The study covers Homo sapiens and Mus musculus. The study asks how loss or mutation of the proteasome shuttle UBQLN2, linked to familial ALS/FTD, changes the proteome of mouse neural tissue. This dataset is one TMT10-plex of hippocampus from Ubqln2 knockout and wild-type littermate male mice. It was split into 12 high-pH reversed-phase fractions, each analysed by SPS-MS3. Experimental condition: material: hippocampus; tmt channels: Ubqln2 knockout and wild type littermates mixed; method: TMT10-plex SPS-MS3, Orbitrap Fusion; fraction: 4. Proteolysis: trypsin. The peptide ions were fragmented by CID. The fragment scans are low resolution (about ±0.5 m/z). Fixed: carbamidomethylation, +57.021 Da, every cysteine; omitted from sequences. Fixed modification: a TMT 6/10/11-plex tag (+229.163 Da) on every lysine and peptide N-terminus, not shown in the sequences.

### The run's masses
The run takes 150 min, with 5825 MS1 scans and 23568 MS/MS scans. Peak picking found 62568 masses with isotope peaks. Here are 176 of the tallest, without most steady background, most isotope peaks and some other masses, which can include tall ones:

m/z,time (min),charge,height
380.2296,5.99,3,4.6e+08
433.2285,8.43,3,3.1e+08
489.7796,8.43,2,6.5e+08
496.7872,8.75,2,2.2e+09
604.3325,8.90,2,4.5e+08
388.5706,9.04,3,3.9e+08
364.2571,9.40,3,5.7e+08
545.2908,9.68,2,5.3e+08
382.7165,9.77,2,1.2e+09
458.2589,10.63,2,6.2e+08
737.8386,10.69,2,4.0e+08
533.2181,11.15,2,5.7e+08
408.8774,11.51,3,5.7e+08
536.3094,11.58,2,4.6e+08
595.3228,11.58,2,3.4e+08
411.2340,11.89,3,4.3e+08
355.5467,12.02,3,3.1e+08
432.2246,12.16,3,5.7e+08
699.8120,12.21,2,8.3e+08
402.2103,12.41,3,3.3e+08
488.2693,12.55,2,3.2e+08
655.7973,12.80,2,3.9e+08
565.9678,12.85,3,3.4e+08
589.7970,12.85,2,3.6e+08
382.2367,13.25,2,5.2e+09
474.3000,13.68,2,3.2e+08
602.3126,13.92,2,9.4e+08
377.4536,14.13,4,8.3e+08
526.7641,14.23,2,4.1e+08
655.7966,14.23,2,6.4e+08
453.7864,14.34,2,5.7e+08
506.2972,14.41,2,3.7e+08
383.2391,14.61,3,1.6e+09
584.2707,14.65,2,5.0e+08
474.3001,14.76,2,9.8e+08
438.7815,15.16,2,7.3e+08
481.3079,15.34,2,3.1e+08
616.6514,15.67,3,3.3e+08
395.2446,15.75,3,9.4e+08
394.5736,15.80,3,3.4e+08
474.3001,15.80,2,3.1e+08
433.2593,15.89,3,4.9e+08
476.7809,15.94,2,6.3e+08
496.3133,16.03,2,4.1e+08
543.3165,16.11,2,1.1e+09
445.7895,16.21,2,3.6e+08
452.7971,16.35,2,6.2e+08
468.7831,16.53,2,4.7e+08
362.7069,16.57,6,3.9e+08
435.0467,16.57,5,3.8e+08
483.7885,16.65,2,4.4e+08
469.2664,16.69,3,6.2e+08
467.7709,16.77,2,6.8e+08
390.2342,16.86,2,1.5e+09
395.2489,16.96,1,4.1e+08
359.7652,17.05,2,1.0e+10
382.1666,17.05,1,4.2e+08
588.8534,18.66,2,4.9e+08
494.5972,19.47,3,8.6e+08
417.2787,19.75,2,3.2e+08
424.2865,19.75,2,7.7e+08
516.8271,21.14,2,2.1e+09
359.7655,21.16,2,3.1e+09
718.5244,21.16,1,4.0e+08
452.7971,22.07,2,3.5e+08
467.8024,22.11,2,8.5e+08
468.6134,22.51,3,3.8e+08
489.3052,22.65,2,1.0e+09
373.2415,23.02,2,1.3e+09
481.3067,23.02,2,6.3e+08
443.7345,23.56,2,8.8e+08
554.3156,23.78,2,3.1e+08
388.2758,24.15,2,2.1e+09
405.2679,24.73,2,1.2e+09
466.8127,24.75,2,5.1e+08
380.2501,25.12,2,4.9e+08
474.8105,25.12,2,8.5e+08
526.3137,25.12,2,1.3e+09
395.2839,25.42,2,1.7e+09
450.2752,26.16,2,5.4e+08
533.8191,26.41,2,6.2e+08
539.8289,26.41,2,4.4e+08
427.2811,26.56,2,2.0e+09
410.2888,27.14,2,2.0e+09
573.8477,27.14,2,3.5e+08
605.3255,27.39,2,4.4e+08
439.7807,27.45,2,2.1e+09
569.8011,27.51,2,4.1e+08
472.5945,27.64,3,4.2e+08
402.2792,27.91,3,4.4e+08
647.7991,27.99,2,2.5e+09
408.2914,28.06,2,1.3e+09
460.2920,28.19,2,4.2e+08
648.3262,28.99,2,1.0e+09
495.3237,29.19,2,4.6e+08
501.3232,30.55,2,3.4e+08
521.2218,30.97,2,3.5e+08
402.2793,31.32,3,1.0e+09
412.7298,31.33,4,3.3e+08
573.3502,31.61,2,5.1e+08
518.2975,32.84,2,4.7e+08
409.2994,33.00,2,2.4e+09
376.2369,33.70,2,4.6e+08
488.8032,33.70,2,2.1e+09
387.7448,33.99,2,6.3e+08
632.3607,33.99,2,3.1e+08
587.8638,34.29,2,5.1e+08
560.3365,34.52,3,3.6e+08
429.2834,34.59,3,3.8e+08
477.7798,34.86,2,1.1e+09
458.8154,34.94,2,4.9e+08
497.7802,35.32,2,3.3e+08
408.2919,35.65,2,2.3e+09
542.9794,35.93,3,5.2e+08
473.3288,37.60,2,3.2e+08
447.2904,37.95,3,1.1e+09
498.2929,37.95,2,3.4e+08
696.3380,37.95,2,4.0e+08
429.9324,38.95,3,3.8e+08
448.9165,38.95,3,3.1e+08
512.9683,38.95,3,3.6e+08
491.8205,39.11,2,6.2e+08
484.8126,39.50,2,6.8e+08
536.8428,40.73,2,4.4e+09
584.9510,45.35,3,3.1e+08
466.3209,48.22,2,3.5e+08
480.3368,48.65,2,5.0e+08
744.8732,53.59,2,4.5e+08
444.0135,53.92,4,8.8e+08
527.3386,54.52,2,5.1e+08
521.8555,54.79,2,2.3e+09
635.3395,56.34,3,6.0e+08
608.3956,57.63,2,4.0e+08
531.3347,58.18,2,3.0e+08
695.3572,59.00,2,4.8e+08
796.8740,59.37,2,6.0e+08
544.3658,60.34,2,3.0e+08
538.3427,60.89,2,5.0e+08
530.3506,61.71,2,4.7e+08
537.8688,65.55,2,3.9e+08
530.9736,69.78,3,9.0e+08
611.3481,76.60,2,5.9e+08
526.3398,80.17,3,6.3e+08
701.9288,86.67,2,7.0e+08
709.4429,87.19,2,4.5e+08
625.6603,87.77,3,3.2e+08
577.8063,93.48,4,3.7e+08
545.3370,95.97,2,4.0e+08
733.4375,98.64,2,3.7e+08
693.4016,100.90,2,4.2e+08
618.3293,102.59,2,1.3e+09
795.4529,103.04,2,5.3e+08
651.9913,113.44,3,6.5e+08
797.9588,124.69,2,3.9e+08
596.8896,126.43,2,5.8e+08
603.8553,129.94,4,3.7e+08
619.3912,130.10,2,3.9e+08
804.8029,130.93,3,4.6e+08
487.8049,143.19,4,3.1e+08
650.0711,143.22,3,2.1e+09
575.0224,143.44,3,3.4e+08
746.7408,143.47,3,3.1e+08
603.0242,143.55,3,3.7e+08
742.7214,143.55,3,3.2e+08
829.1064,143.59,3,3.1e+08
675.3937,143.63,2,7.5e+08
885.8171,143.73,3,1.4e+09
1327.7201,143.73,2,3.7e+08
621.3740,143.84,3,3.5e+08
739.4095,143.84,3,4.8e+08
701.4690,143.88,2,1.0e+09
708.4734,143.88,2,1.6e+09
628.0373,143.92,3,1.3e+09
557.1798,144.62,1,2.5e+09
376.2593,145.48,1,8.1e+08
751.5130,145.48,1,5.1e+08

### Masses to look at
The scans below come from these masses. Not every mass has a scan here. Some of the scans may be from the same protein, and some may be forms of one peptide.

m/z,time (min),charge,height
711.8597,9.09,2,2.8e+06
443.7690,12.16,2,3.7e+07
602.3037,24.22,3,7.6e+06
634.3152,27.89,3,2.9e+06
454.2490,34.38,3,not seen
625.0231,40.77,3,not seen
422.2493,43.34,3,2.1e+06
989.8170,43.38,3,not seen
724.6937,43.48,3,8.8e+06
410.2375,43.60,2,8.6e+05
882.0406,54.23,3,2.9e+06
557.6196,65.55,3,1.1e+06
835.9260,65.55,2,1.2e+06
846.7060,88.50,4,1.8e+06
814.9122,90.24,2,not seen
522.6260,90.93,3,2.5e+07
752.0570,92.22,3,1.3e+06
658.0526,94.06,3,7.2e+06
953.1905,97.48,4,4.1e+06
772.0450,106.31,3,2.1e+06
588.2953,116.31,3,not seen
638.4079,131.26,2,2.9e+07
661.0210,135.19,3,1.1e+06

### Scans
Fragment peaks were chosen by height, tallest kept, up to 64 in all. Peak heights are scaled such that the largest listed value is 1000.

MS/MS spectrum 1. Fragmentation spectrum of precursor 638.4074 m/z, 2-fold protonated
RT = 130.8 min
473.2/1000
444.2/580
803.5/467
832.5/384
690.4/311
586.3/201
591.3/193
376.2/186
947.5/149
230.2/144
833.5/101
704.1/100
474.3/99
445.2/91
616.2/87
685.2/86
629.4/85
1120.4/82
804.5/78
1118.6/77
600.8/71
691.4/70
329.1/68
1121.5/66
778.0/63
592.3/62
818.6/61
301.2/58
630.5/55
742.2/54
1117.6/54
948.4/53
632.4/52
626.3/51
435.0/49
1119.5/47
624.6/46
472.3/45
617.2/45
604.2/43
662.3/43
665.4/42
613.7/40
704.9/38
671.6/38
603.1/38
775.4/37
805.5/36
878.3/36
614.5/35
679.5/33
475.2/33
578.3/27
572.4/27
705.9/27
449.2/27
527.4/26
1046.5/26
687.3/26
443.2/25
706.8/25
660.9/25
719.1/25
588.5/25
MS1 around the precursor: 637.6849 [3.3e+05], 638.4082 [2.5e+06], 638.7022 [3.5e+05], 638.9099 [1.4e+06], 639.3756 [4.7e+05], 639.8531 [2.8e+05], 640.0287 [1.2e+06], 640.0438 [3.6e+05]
Interpreted peaks: y1 = 376.2, y2 = 473.2, y3 = 586.3, y5 = 832.5, y6 = 947.5, b1 = 329.1, b2 = 444.2, b3 = 591.3, b4 = 690.4, b5 = 803.5, a1 = 301.2, a4 = 662.3, a5 = 775.4, p-H2O²⁺ = 629.4, b2+i = 445.2, y2+i = 474.3, b3+i = 592.3, b4+i = 691.4, b5+i = 804.5, y5+i = 833.5, y6+i = 948.4
Interpretation: VDFVIPK
Estimated confidence: near certain
Protein: Cold shock domain-containing protein E1 (Csde1, Q91W50)

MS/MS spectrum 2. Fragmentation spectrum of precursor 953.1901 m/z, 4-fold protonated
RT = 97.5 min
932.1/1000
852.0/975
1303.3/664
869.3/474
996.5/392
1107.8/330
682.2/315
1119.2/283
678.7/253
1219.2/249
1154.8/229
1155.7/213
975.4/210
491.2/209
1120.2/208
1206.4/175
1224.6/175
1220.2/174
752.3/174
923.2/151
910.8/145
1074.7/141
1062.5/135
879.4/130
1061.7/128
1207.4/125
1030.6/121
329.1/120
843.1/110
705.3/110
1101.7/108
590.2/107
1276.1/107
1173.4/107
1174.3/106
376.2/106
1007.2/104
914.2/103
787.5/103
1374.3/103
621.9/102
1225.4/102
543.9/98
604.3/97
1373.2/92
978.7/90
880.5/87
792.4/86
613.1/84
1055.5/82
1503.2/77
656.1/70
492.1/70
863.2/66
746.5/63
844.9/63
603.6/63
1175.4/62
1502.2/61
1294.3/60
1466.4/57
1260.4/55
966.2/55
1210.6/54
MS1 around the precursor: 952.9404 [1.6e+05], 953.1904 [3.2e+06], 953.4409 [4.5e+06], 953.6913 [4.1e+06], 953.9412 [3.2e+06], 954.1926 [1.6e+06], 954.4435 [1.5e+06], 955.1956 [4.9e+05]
Interpreted peaks: y1 = 376.2, y2 = 491.2, y3 = 590.2, y4 = 705.3, y5 = 792.4, y6 = 879.4, y9 = 1206.4, y10²⁺ = 682.2, y16²⁺ = 1061.7, y17²⁺ = 1119.2, y18²⁺ = 1154.8, y19²⁺ = 1219.2, y20²⁺ = 1276.1, b1 = 329.1, b4 = 656.1, b6 = 914.2, b8²⁺ = 543.9, b9 = 1173.4, b10 = 1260.4, b13²⁺ = 787.5, b15²⁺ = 910.8, b20²⁺ = 1224.6, b24²⁺ = 1466.4, y2+i = 492.1, y6+i = 880.5, y9+i = 1207.4
Interpretation: VPTEEEDGSSLEADMECPNQRPTESSDVDK
Estimated confidence: near certain
Protein: Heat shock protein 105 kDa (Hsph1, Q61699)

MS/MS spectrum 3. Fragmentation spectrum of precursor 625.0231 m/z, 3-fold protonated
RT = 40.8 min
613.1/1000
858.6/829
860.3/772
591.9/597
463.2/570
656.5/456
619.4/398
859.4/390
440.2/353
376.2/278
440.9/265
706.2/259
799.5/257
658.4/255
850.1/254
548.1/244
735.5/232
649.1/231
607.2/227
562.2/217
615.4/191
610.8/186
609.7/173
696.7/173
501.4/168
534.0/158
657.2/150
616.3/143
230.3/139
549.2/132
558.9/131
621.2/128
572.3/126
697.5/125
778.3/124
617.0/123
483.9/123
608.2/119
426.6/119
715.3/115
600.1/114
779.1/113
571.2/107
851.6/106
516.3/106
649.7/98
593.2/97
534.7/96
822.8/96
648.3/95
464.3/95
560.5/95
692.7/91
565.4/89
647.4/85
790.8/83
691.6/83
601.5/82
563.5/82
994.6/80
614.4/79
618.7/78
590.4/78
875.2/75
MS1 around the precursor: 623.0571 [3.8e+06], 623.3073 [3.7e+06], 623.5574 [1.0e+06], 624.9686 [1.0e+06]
Interpreted peaks: y1 = 376.2, y2 = 463.2, y5 = 778.3, y7 = 994.6, b3²⁺ = 440.2, b4²⁺ = 483.9, b5²⁺ = 548.1, b6²⁺ = 613.1, b7²⁺ = 656.5, y3 or y8²⁺ = 562.2, y2+i = 464.3
Interpretation: KYESEESVSK
Estimated confidence: near certain
Protein: Lysosomal-trafficking regulator (Lyst, P97412)

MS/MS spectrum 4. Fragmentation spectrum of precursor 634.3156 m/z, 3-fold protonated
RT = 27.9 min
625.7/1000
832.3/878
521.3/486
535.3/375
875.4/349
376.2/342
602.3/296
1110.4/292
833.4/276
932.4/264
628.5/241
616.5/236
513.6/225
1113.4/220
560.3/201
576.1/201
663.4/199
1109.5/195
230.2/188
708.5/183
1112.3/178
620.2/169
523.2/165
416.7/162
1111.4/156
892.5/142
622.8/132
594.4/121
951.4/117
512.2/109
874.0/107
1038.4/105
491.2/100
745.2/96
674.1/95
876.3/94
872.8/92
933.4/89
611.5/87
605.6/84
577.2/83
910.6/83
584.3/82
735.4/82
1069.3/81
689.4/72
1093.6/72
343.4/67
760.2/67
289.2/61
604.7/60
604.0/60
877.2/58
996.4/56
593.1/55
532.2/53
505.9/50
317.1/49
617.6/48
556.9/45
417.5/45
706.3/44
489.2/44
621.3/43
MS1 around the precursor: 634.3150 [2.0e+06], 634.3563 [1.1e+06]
Interpreted peaks: y1 = 376.2, y2 = 491.2, y3 = 620.2, y4 = 735.4, y5 = 832.3, y5²⁺ = 416.7, y7²⁺ = 513.6, y10²⁺ = 663.4, b1 = 317.1, b4 = 576.1, b5 = 689.4, b6 = 760.2, b7 = 875.4, b8 = 932.4, b9²⁺ = 535.3, y6-H2O = 951.4, p-H2O³⁺ = 628.5, b4+i = 577.2, y3+i = 621.3, y5+i = 833.4, b7+i = 876.3, b8+i = 933.4
Interpretation: SSGDLADGHPDEDK
Estimated confidence: near certain
Protein: Transmembrane protein 278 (Tmem278, Q3TYP4)

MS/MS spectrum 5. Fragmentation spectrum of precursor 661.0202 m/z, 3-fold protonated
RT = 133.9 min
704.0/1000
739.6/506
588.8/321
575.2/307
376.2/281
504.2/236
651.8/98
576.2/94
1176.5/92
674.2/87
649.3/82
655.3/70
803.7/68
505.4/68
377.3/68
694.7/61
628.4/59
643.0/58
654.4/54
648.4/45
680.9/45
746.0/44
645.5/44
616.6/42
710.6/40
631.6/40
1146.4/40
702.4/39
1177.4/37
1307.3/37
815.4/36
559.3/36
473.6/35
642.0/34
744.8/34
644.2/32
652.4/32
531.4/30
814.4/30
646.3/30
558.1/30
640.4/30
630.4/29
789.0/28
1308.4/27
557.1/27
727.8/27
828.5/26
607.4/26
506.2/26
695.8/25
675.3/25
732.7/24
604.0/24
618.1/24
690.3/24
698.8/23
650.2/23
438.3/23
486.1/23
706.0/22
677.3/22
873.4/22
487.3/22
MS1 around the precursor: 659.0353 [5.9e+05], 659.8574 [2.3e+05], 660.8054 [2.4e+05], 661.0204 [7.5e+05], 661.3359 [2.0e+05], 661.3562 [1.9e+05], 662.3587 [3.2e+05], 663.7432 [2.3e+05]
Interpreted peaks: y1 = 376.2, y2 = 504.2, y3 = 575.2, y4 = 674.2, b6²⁺ = 473.6, b8 = 1176.5, b8²⁺ = 588.8, b10²⁺ = 704.0, b11²⁺ = 739.6, y1+i = 377.3, y2+i = 505.4, y3+i = 576.2, y4+i = 675.3, b8+i = 1177.4
Interpretation: QIFQEADDMVAQK
Estimated confidence: near certain
Protein: Spectrin beta chain, erythrocytic (Sptb, P15508)

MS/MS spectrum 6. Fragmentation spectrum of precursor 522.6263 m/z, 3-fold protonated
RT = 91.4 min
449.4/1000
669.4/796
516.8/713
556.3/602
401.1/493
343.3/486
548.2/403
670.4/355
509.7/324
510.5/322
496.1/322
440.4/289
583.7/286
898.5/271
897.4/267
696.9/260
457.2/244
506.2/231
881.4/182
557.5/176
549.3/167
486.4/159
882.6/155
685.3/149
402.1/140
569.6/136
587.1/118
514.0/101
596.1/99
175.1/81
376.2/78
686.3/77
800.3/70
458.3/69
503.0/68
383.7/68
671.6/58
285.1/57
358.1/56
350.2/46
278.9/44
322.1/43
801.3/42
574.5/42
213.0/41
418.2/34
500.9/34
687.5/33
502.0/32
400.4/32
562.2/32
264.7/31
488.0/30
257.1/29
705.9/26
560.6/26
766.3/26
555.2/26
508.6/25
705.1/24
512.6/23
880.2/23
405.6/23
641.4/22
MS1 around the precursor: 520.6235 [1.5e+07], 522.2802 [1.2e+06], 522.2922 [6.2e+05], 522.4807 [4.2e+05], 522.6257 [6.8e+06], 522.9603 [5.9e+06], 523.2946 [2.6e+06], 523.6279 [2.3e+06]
Interpreted peaks: y1 = 175.1, y3 = 401.1, y4 = 548.2, y5 = 685.3, y5²⁺ = 343.3, y6 = 800.3, y7 = 897.4, y7²⁺ = 449.4, y8²⁺ = 506.2, y9²⁺ = 555.2, b1 = 358.1, b2 = 457.2, b3 = 556.3, b4 = 669.4, b5²⁺ = 383.7, b6 = 881.4, b7²⁺ = 509.7, b8²⁺ = 583.7, b10²⁺ = 696.9, a4 = 641.4, p-H2O³⁺ = 516.8, y3+i = 402.1, b2+i = 458.3, y4+i = 549.3, b4+i = 670.4, y5+i = 686.3, y6+i = 801.3
Interpretation: QVVLPDHFPER
Estimated confidence: near certain
Protein: BTB/POZ domain-containing protein KCTD16 (Kctd16, Q5DTY9)

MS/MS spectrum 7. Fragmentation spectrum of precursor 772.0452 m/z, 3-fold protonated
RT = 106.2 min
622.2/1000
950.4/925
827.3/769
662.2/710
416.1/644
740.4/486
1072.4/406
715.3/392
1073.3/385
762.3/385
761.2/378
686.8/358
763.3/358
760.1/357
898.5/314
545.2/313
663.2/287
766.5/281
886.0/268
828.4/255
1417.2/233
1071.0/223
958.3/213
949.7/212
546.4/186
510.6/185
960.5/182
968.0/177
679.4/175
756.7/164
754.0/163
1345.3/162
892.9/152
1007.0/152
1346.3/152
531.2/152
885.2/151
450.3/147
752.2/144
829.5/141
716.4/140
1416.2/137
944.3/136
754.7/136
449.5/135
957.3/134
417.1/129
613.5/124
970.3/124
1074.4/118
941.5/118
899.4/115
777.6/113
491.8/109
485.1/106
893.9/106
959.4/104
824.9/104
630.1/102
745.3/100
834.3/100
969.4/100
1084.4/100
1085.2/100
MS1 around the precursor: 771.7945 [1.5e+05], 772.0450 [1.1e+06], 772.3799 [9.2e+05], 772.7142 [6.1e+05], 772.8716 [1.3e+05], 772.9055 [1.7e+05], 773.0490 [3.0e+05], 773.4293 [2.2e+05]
Interpreted peaks: y3 = 416.1, y4 = 531.2, y5 = 662.2, y6 = 761.2, y7 = 898.5, y8 = 969.4, y8²⁺ = 485.1, y9 = 1084.4, y11²⁺ = 622.2, y12²⁺ = 679.4, b3 = 545.2, b5 = 715.3, b7 = 957.3, b8 = 1072.4, b13²⁺ = 777.6, b14²⁺ = 827.3, b16²⁺ = 950.4, y3+i = 417.1, y5+i = 663.2, b5+i = 716.4, y7+i = 899.4
Interpretation: AEDGILEN(+0.98)GTDAHVMDLQR
Estimated confidence: very likely
Protein: Isoform 2 of Leucine-rich repeat flightless-interacting protein 1 (Lrrfip1, Q3UZ39-2) (or a close relative)

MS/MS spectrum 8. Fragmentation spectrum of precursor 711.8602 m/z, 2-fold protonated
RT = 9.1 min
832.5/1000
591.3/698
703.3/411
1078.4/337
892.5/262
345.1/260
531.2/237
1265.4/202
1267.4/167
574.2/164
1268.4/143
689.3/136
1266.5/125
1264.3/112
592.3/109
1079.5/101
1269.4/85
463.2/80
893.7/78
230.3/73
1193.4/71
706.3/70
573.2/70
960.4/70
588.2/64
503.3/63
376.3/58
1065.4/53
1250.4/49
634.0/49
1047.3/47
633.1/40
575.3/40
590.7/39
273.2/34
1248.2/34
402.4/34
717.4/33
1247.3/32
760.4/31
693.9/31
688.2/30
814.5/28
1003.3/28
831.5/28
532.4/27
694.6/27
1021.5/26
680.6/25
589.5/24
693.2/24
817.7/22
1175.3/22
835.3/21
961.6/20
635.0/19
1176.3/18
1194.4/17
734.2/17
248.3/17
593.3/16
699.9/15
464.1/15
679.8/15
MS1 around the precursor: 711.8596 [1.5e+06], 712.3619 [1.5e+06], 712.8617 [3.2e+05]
Interpreted peaks: y1 = 376.3, y2 = 463.2, y3 = 591.3, y4 = 706.3, y5 = 835.3, y6 = 892.5, y7 = 1021.5, y8 = 1078.4, b1 = 345.1, b3 = 531.2, b4 = 588.2, b5 = 717.4, b6 = 832.5, b7 = 960.4, b8 = 1047.3, y3-NH3 = 574.2, y4-H2O = 688.2, a3 = 503.3, y4-NH3 or a5 = 689.3, p-H2O²⁺ = 703.3, y2+i = 464.1, b3+i = 532.4, y3-NH3+i = 575.3, y3+i = 592.3, y8+i = 1079.5
Interpretation: DGEGEDQSK
Estimated confidence: near certain
Protein: Opioid growth factor receptor-like protein 1 (Ogfrl1, Q8VE52)

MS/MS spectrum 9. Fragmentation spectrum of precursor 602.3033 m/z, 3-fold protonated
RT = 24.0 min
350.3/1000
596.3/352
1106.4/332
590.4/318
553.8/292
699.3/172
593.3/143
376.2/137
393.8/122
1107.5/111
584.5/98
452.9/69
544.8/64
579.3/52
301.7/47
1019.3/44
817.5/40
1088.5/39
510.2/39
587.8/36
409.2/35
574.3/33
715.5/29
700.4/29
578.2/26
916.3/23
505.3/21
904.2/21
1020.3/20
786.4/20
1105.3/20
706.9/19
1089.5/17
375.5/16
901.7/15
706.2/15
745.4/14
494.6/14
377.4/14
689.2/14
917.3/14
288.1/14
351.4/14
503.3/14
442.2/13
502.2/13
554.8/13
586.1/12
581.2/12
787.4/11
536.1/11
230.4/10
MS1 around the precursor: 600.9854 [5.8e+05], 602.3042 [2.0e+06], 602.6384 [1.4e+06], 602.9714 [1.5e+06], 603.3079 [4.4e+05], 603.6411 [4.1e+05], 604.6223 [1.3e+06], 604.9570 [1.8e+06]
Interpreted peaks: y1 = 376.2, y2 = 505.3, y3²⁺ = 301.7, y4 = 699.3, y4²⁺ = 350.3, y5 = 786.4, y5²⁺ = 393.8, b4 = 574.3, b6 = 817.5, b6²⁺ = 409.2, b7 = 904.2, b7²⁺ = 452.9, b8 = 1019.3, b8²⁺ = 510.2, b9 = 1106.4, b9²⁺ = 553.8, b12²⁺ = 715.5, b9-H2O = 1088.5, b9-H2O²⁺ = 544.8, b10-H2O²⁺ = 593.3, p-H2O³⁺ = 596.3, y1+i = 377.4, y4+i = 700.4, y5+i = 787.4, b8+i = 1020.3, b9-H2O+i = 1089.5, b9+i = 1107.5
Interpretation: DSAADQSDSPPEK
Estimated confidence: near certain
Protein: Opioid growth factor receptor-like protein 1 (Ogfrl1, Q8VE52)

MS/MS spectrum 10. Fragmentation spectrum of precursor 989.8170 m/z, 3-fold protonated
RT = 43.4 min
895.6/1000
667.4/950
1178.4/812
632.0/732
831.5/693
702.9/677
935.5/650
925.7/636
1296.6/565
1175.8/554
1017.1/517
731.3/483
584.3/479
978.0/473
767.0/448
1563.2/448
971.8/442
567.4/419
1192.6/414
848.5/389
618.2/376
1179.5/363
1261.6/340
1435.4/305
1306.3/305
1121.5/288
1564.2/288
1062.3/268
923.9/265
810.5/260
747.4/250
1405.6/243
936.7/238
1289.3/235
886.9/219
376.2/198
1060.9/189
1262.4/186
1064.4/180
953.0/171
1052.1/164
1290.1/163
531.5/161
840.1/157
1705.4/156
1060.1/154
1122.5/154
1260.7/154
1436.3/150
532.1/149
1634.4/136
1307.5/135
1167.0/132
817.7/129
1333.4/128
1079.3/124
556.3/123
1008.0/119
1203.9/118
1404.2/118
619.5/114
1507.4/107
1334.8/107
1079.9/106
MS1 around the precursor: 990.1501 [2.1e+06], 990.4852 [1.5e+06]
Interpreted peaks: y1 = 376.2, y4 = 618.2, y5 = 747.4, y6 = 848.5, y7 = 935.5, y8 = 1064.4, y9 = 1121.5, y10 = 1178.4, y11 = 1306.3, y12 = 1435.4, y15²⁺ = 817.7, y20²⁺ = 1079.3, y22²⁺ = 1192.6, b4 = 584.3, b6 = 810.5, b8 = 1062.3, b9²⁺ = 567.4, b10²⁺ = 632.0, b11 = 1333.4, b11²⁺ = 667.4, b12²⁺ = 702.9, b13²⁺ = 731.3, b14²⁺ = 767.0, b15²⁺ = 831.5, b16²⁺ = 895.6, b17²⁺ = 923.9, b19²⁺ = 1017.1, b20²⁺ = 1060.9, b22²⁺ = 1175.8, b23²⁺ = 1203.9, b24²⁺ = 1261.6, b25²⁺ = 1296.6, b19-H2O²⁺ = 1008.0, a4 = 556.3, b16-NH3²⁺ or b16-H2O²⁺ = 886.9, b22-NH3²⁺ or b22-H2O²⁺ = 1167.0, y9+i = 1122.5, y10+i = 1179.5, y11+i = 1307.5, y12+i = 1436.3
Interpretation: ASPVPEDHAEAAGAEQGGESTEGNAK
Estimated confidence: near certain
Protein: Opioid growth factor receptor-like protein 1 (Ogfrl1, Q8VE52)

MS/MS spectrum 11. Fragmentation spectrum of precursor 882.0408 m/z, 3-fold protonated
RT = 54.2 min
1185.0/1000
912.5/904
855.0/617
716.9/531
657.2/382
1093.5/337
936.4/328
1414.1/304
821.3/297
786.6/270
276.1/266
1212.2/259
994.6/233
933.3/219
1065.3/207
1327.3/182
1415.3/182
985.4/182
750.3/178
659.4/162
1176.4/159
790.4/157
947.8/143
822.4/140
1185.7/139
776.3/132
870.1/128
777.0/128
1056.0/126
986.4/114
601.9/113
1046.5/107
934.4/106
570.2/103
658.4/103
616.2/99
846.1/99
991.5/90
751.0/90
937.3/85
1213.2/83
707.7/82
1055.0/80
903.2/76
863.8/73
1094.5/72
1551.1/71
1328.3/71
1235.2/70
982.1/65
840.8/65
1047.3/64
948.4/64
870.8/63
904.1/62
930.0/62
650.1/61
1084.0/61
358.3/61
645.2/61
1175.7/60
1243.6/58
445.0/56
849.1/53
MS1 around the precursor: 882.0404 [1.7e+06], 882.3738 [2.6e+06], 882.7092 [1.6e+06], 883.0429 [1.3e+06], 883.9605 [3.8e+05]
Interpreted peaks: y2 = 276.1, y7 = 750.3, y8 = 821.3, y9 = 936.4, y10 = 1065.3, y12 = 1327.3, y14²⁺ = 776.3, y16²⁺ = 930.0, y17²⁺ = 994.6, b1 = 358.3, b2 = 445.0, b4 = 657.2, b6 = 933.3, b7 = 1093.5, b8²⁺ = 616.2, b9²⁺ = 659.4, b10²⁺ = 716.9, b11²⁺ = 790.4, b12²⁺ = 855.0, b13²⁺ = 912.5, b14²⁺ = 947.8, b15²⁺ = 991.5, b17²⁺ = 1084.0, b19²⁺ = 1185.0, b20²⁺ = 1235.2, y6-H2O = 645.2, y17-H2O²⁺ = 985.4, b13-H2O²⁺ = 903.2, b16-H2O²⁺ = 1046.5, y13²⁺ or b10-H2O²⁺ = 707.7, b19-NH3²⁺ or b19-H2O²⁺ = 1176.4, y11 or b8-H2O = 1212.2, b4+i = 658.4, y8+i = 822.4, b6+i = 934.4, y9+i = 937.3, b7+i = 1094.5, y12+i = 1328.3
Interpretation: QSPDEFCHSDFEDASQGSDTR
Estimated confidence: near certain
Protein: BTB/POZ domain-containing protein KCTD16 (Kctd16, Q5DTY9)

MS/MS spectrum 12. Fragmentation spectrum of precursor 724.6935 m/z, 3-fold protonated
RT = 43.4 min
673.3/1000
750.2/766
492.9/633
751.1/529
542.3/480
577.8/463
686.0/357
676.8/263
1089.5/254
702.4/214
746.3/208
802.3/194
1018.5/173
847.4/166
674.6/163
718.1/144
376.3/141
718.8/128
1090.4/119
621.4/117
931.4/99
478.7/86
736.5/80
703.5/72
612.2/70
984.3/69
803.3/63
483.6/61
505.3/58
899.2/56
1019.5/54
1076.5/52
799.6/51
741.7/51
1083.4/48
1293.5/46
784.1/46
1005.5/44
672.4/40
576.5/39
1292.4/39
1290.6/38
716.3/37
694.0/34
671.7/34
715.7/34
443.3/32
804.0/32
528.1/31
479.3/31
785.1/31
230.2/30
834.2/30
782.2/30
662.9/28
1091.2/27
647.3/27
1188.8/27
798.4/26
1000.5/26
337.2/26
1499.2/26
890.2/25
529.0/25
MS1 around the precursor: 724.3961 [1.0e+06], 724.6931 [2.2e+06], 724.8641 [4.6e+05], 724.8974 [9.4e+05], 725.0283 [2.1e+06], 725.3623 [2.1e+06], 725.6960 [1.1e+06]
Interpreted peaks: y1 = 376.3, y2 = 505.3, y3 = 576.5, y4 = 673.3, y4²⁺ = 337.2, y5 = 802.3, y6 = 931.4, y7 = 1018.5, y8 = 1089.5, y9 = 1188.8, b2 = 443.3, b4 = 718.1, b5 = 847.4, b6 = 984.3, b6²⁺ = 492.9, b7 = 1083.4, b7²⁺ = 542.3, b8²⁺ = 577.8, b9²⁺ = 621.4, b10²⁺ = 686.0, b11²⁺ = 750.2, y7-H2O = 1000.5, b10-H2O²⁺ = 676.8, y5+i = 803.3, y7+i = 1019.5, y8+i = 1090.4
Interpretation: NVCDEHVASEEPAEK
Estimated confidence: near certain
Protein: H(+)/Cl(-) exchange transporter 6 (Clcn6, O35454)

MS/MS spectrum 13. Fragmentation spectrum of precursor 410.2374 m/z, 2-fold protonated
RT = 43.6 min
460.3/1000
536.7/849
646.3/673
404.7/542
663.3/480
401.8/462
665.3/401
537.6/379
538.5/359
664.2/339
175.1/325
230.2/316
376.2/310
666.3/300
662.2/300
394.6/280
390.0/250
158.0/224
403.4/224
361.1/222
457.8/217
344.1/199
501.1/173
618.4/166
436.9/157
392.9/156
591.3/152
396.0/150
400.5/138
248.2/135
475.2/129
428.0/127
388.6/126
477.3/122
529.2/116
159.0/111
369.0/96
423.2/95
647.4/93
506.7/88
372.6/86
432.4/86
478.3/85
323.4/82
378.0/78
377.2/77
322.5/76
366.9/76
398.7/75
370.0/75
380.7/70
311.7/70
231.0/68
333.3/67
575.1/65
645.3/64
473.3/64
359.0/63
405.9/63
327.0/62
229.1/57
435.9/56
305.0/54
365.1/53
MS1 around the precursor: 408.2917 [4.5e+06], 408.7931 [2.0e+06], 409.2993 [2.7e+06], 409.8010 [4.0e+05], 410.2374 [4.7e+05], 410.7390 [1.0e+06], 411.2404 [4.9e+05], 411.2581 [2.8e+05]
Interpreted peaks: nothing assigned
Interpretation: no reliable match

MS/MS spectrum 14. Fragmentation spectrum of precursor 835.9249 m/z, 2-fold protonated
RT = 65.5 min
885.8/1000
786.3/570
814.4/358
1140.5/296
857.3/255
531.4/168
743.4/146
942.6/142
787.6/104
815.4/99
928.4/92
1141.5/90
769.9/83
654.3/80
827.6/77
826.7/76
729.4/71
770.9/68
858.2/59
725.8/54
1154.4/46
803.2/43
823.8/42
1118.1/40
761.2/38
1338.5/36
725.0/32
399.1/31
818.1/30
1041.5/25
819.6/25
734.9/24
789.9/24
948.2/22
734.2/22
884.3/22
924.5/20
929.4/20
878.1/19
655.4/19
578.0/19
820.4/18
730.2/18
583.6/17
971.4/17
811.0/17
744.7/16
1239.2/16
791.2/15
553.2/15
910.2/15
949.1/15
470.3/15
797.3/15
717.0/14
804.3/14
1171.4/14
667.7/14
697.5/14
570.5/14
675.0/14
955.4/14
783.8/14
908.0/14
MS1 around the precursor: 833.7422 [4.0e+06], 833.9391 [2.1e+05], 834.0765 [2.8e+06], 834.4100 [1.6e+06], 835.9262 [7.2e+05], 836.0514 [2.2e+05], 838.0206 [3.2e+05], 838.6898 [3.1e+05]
Interpreted peaks: y5 = 531.4, y7 = 729.4, y8 = 786.3, y9 = 857.3, y10 = 928.4, y11 = 1041.5, b5 = 743.4, b6 = 814.4, b8 = 942.6, b10 = 1140.5, b8-H2O = 924.5, y7+i = 730.2, b6+i = 815.4, y9+i = 858.2, y10+i = 929.4, b10+i = 1141.5
Interpretation: AEAELAAGPTPTEAN
Estimated confidence: near certain
Protein: Raftlin (Rftn1, Q6A0D4)

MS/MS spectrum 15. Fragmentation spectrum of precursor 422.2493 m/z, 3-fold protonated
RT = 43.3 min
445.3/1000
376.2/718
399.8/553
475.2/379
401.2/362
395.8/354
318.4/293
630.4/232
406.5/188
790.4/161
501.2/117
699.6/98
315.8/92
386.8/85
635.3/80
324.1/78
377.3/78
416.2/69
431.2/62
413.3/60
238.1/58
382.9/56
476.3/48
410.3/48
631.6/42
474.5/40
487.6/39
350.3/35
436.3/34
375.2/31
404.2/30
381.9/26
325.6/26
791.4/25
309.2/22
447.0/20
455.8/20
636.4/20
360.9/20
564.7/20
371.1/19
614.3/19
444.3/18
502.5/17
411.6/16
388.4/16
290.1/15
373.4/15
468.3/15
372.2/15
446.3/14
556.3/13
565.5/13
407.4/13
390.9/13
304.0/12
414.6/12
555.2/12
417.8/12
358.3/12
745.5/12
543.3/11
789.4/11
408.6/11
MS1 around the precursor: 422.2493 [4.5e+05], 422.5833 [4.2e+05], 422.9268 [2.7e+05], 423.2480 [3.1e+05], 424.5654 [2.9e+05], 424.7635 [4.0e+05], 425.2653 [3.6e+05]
Interpreted peaks: y1 = 376.2, y2 = 475.2, y2²⁺ = 238.1, y3 = 635.3, y3²⁺ = 318.4, y4²⁺ = 382.9, b3 = 501.2, b4 = 630.4, b4²⁺ = 315.8, b5 = 790.4, b5²⁺ = 395.8, b6²⁺ = 445.3, b5-H2O²⁺ = 386.8, y1+i = 377.3, y2+i = 476.3, y3+i = 636.4, b5+i = 791.4
Interpretation: ATVECVK
Estimated confidence: very likely
Protein: Cold shock domain-containing protein E1 (Csde1, Q91W50)

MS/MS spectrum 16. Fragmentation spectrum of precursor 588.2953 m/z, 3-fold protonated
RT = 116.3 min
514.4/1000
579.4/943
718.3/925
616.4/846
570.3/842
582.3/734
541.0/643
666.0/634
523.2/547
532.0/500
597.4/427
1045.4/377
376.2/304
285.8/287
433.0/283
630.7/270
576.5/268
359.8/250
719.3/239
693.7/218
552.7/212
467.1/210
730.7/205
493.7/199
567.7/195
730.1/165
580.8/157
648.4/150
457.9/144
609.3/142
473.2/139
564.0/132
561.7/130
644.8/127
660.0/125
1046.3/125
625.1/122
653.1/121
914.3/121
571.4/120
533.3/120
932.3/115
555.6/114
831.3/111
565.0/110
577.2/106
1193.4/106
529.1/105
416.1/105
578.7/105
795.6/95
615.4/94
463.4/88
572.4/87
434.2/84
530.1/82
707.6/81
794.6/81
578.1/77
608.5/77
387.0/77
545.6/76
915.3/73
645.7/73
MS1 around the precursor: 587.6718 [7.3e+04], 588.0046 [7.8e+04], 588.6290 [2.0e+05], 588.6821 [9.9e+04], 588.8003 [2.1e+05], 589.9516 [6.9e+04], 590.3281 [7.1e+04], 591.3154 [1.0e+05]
Interpreted peaks: y3 = 433.0, y4 = 532.0, y5 = 718.3, y5²⁺ = 359.8, y10²⁺ = 653.1, b7 = 1045.4, b7²⁺ = 523.2, b8²⁺ = 616.4, b9²⁺ = 666.0, b10²⁺ = 730.7, b7-H2O²⁺ = 514.4, y7²⁺ or b6²⁺ = 467.1, b5 or y6 = 831.3, b6-H2O or y7-H2O = 914.3, b6 or y7 = 932.3, p-H2O³⁺ = 582.3, y3+i = 434.2, y5+i = 719.3, b7+i = 1046.3
Interpretation: DLEDETLWVEER
Estimated confidence: near certain
Protein: Spectrin beta chain, erythrocytic (Sptb, P15508)

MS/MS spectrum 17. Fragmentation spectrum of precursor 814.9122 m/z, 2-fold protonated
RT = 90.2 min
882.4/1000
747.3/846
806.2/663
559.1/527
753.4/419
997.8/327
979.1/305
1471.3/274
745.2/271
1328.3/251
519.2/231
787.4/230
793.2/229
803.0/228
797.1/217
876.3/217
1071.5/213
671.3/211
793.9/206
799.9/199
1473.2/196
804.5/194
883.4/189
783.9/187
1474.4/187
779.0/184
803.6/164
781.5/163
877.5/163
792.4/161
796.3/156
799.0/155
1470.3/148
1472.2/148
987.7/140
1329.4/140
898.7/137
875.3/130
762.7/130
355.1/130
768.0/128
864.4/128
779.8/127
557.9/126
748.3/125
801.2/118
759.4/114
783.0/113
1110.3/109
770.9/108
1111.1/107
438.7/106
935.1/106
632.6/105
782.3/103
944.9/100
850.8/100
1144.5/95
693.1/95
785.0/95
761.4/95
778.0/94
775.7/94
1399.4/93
Interpreted peaks: y7 = 753.4, y8 = 882.4, b3 = 519.2, b5 = 747.3, b6 = 876.3, p-H2O²⁺ = 806.2, b5+i = 748.3, y8+i = 883.4
Interpretation: ASMLDESSLYGAR
Estimated confidence: very likely
Protein: Isoform 2 of Leucine-rich repeat flightless-interacting protein 1 (Lrrfip1, Q3UZ39-2) (or a close relative)

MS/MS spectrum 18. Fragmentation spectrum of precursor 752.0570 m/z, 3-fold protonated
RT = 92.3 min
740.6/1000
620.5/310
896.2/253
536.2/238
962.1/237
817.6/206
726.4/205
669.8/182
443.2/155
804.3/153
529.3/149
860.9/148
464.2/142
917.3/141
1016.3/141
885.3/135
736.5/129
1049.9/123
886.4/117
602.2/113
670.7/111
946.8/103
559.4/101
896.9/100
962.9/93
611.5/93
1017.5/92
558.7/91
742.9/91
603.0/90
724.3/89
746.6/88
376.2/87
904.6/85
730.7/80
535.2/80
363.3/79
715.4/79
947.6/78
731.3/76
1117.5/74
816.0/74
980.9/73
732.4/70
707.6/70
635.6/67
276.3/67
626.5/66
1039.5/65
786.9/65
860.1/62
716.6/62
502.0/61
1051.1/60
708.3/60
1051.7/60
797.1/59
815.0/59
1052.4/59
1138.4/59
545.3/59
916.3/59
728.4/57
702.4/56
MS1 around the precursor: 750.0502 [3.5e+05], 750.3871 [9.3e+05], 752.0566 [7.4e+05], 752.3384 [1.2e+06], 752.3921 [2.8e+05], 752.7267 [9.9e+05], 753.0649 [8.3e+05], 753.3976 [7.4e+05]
Interpreted peaks: y2 = 276.3, y3 = 363.3, y4 = 464.2, y5 = 535.2, y11 = 1138.4, y12²⁺ = 626.5, b3 = 545.3, b7 = 904.6, b10²⁺ = 602.2, b13²⁺ = 724.3, b14²⁺ = 804.3, b16²⁺ = 896.2, b17²⁺ = 946.8
Interpretation: TLTSSGQVISGDACIATSTR
Estimated confidence: near certain
Protein: Kinesin-like protein KIF21B (Kif21b, Q9QXL1)

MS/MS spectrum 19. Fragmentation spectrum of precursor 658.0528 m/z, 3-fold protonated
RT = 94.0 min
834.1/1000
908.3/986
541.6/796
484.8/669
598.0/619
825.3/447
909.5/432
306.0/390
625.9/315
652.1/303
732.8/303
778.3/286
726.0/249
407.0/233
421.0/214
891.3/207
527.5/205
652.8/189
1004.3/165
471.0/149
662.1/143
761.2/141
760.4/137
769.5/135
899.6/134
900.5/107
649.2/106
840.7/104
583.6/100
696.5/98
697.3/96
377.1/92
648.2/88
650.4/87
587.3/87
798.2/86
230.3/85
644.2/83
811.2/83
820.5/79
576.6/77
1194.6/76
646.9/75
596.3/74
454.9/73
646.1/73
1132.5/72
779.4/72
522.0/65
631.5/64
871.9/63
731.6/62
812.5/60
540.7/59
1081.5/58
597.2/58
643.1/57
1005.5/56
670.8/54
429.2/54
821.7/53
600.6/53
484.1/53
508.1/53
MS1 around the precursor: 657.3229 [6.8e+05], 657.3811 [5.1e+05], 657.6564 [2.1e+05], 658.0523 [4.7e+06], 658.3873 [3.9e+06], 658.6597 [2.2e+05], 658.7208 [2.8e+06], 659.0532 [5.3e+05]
Interpreted peaks: y2 = 306.0, y4 = 522.0, y6 = 778.3, y7 = 891.3, y8 = 1004.3, y9 = 1132.5, b1 = 587.3, b2 = 644.2, b4 = 840.7, b4²⁺ = 421.0, b5²⁺ = 484.8, b6 = 1081.5, b6²⁺ = 541.6, b7 = 1194.6, b7²⁺ = 598.0, b8²⁺ = 662.1, b9²⁺ = 726.0, b10²⁺ = 769.5, b11²⁺ = 834.1, b12²⁺ = 899.6, b8-H2O²⁺ = 652.8, a4 = 812.5, b10-H2O²⁺ or y6-H2O = 760.4, y6-NH3 or b10-NH3²⁺ = 761.2, p-H2O³⁺ = 652.1, y6+i = 779.4, y8+i = 1005.5
Interpretation: KGPVQLIQQSEMR
Estimated confidence: near certain
Protein: BTB/POZ domain-containing protein KCTD16 (Kctd16, Q5DTY9)

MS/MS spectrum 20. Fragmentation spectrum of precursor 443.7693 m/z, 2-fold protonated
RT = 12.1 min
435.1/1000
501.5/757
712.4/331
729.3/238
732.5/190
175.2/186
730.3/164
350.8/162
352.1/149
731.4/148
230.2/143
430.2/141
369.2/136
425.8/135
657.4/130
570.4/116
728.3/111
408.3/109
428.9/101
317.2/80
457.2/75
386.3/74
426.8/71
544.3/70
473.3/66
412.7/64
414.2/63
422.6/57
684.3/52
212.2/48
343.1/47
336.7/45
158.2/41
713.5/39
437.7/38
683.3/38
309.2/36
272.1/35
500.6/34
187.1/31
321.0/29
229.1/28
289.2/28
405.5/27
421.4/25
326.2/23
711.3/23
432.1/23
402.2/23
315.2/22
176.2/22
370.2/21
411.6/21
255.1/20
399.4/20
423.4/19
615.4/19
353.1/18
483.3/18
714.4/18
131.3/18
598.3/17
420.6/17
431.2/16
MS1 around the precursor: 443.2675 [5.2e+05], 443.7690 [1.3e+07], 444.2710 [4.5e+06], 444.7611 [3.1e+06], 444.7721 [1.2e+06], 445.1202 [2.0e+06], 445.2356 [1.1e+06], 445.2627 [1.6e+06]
Interpreted peaks: y1 = 175.2, y3 = 343.1, y4 = 414.2, y5 = 501.5, b2 = 386.3, b3 = 473.3, b4 = 544.3, b6 = 712.4, y1-NH3 = 158.2, y3-NH3 = 326.2, y5-H2O = 483.3, p-H2O²⁺ = 435.1, b6+i = 713.5
Interpretation: GVSAPAR
Estimated confidence: very likely
Protein: Serine protease 56 (Prss56, F2YMG0)

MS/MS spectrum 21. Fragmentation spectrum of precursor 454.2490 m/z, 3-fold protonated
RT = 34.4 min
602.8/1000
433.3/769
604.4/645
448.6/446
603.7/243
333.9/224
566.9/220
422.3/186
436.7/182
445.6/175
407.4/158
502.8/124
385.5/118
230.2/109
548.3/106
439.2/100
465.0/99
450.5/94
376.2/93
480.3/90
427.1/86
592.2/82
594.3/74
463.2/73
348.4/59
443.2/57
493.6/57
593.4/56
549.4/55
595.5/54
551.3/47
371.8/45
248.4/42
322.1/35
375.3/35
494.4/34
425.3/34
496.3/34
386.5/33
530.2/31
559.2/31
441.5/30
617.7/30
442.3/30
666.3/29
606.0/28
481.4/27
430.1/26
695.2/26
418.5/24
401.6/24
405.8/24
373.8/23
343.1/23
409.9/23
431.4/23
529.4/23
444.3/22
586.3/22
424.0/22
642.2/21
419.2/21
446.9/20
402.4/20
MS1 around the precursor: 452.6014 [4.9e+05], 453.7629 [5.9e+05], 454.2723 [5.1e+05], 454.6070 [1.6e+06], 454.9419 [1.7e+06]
Interpreted peaks: y1 = 376.2, y2 = 433.3, y3 = 548.3, y4 = 695.2, b2 = 480.3, b3 = 551.3, b4 = 666.3, b4²⁺ = 333.9, b5²⁺ = 407.4, b6²⁺ = 465.0, p-H2O³⁺ = 448.6, b2+i = 481.4
Interpretation: IHADM(+15.99)DGK
Estimated confidence: near certain
Protein: PH and SEC7 domain-containing protein 3 (Psd3, Q2PFD7)

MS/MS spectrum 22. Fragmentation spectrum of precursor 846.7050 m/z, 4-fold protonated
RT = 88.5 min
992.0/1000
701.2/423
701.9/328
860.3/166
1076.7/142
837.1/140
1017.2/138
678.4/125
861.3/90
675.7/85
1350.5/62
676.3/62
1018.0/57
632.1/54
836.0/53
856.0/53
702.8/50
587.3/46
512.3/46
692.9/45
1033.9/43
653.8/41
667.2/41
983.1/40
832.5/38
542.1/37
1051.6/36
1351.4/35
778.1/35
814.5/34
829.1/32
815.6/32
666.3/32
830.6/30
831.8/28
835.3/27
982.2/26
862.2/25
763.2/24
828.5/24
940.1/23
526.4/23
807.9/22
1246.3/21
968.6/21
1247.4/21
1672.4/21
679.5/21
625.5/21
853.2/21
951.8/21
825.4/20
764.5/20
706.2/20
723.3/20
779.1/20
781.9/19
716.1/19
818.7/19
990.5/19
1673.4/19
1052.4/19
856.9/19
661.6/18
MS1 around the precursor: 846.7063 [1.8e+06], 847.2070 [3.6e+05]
Interpreted peaks: y4 = 512.3, y6 = 666.3, y7 = 763.2, y8 = 860.3, y11²⁺ = 701.2, y14²⁺ = 856.0, y16²⁺ = 968.6, y17²⁺ = 1017.2, y17³⁺ = 678.4, b6 = 853.2, b8 = 1051.6, b8²⁺ = 526.4, b10²⁺ = 625.5, b11²⁺ = 675.7, b14²⁺ = 837.1, b17²⁺ = 992.0, b27³⁺ = 1076.7, y8+i = 861.3, b8+i = 1052.4
Interpretation: RPTTPAPTPTTPPQPPDPSKPPPGPMQH picked at isotope +1
Estimated confidence: near certain
Protein: E3 ubiquitin-protein ligase PPP1R11 (Ppp1r11, A5A4Y9)

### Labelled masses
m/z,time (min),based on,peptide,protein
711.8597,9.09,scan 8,DGEGEDQSK,Ogfrl1
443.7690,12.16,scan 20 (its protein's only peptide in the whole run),GVSAPAR,Prss56 (rests on one peptide)
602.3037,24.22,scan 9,DSAADQSDSPPEK,Ogfrl1
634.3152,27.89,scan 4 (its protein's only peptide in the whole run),SSGDLADGHPDEDK,Tmem278 (rests on one peptide)
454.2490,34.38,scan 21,IHADM(+15.99)DGK,Psd3
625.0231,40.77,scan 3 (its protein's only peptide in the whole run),KYESEESVSK,Lyst (rests on one peptide)
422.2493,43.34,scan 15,ATVECVK,Csde1
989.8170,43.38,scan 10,ASPVPEDHAEAAGAEQGGESTEGNAK,Ogfrl1
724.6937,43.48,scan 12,NVCDEHVASEEPAEK,Clcn6
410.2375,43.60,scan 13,unknown,-
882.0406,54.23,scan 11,QSPDEFCHSDFEDASQGSDTR,Kctd16
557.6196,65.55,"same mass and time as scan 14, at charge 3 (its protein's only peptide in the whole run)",AEAELAAGPTPTEAN,Rftn1 (rests on one peptide)
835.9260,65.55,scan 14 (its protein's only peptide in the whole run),AEAELAAGPTPTEAN,Rftn1 (rests on one peptide)
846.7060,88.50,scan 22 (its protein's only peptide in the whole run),RPTTPAPTPTTPPQPPDPSKPPPGPMQH picked at isotope +1,Ppp1r11 (rests on one peptide)
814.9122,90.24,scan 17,ASMLDESSLYGAR,Lrrfip1 (or a close relative)
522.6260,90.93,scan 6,QVVLPDHFPER,Kctd16
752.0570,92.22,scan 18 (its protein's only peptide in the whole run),TLTSSGQVISGDACIATSTR,Kif21b (rests on one peptide)
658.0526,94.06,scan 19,KGPVQLIQQSEMR,Kctd16
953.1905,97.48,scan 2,VPTEEEDGSSLEADMECPNQRPTESSDVDK,Hsph1
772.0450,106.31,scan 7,AEDGILEN(+0.98)GTDAHVMDLQR,Lrrfip1 (or a close relative)
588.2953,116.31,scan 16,DLEDETLWVEER,Sptb
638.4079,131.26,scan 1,VDFVIPK,Csde1
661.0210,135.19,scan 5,QIFQEADDMVAQK,Sptb

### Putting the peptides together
- Scans 1 and 15: 2 peptides of Cold shock domain-containing protein E1 (Csde1, Q91W50). These scans cover residues 289-295 and 676-682 of its 798 residues.
- Scans 5 and 16: 2 peptides of Spectrin beta chain, erythrocytic (Sptb, P15508). These scans cover residues 687-699 and 1478-1489 of its 2128 residues.
- Scans 6, 11 and 19: 3 peptides of BTB/POZ domain-containing protein KCTD16 (Kctd16, Q5DTY9). These scans cover residues 93-103, 129-149 and 347-359 of its 427 residues.
- Scans 7 and 17: 2 peptides of Isoform 2 of Leucine-rich repeat flightless-interacting protein 1 (Lrrfip1, Q3UZ39-2). These scans cover residues 152-164 and 513-531 of its 628 residues. Each could also come from a close relative.
- Scans 8, 9 and 10: 3 peptides of Opioid growth factor receptor-like protein 1 (Ogfrl1, Q8VE52). These scans cover residues 64-89, 398-410 and 428-436 of its 464 residues.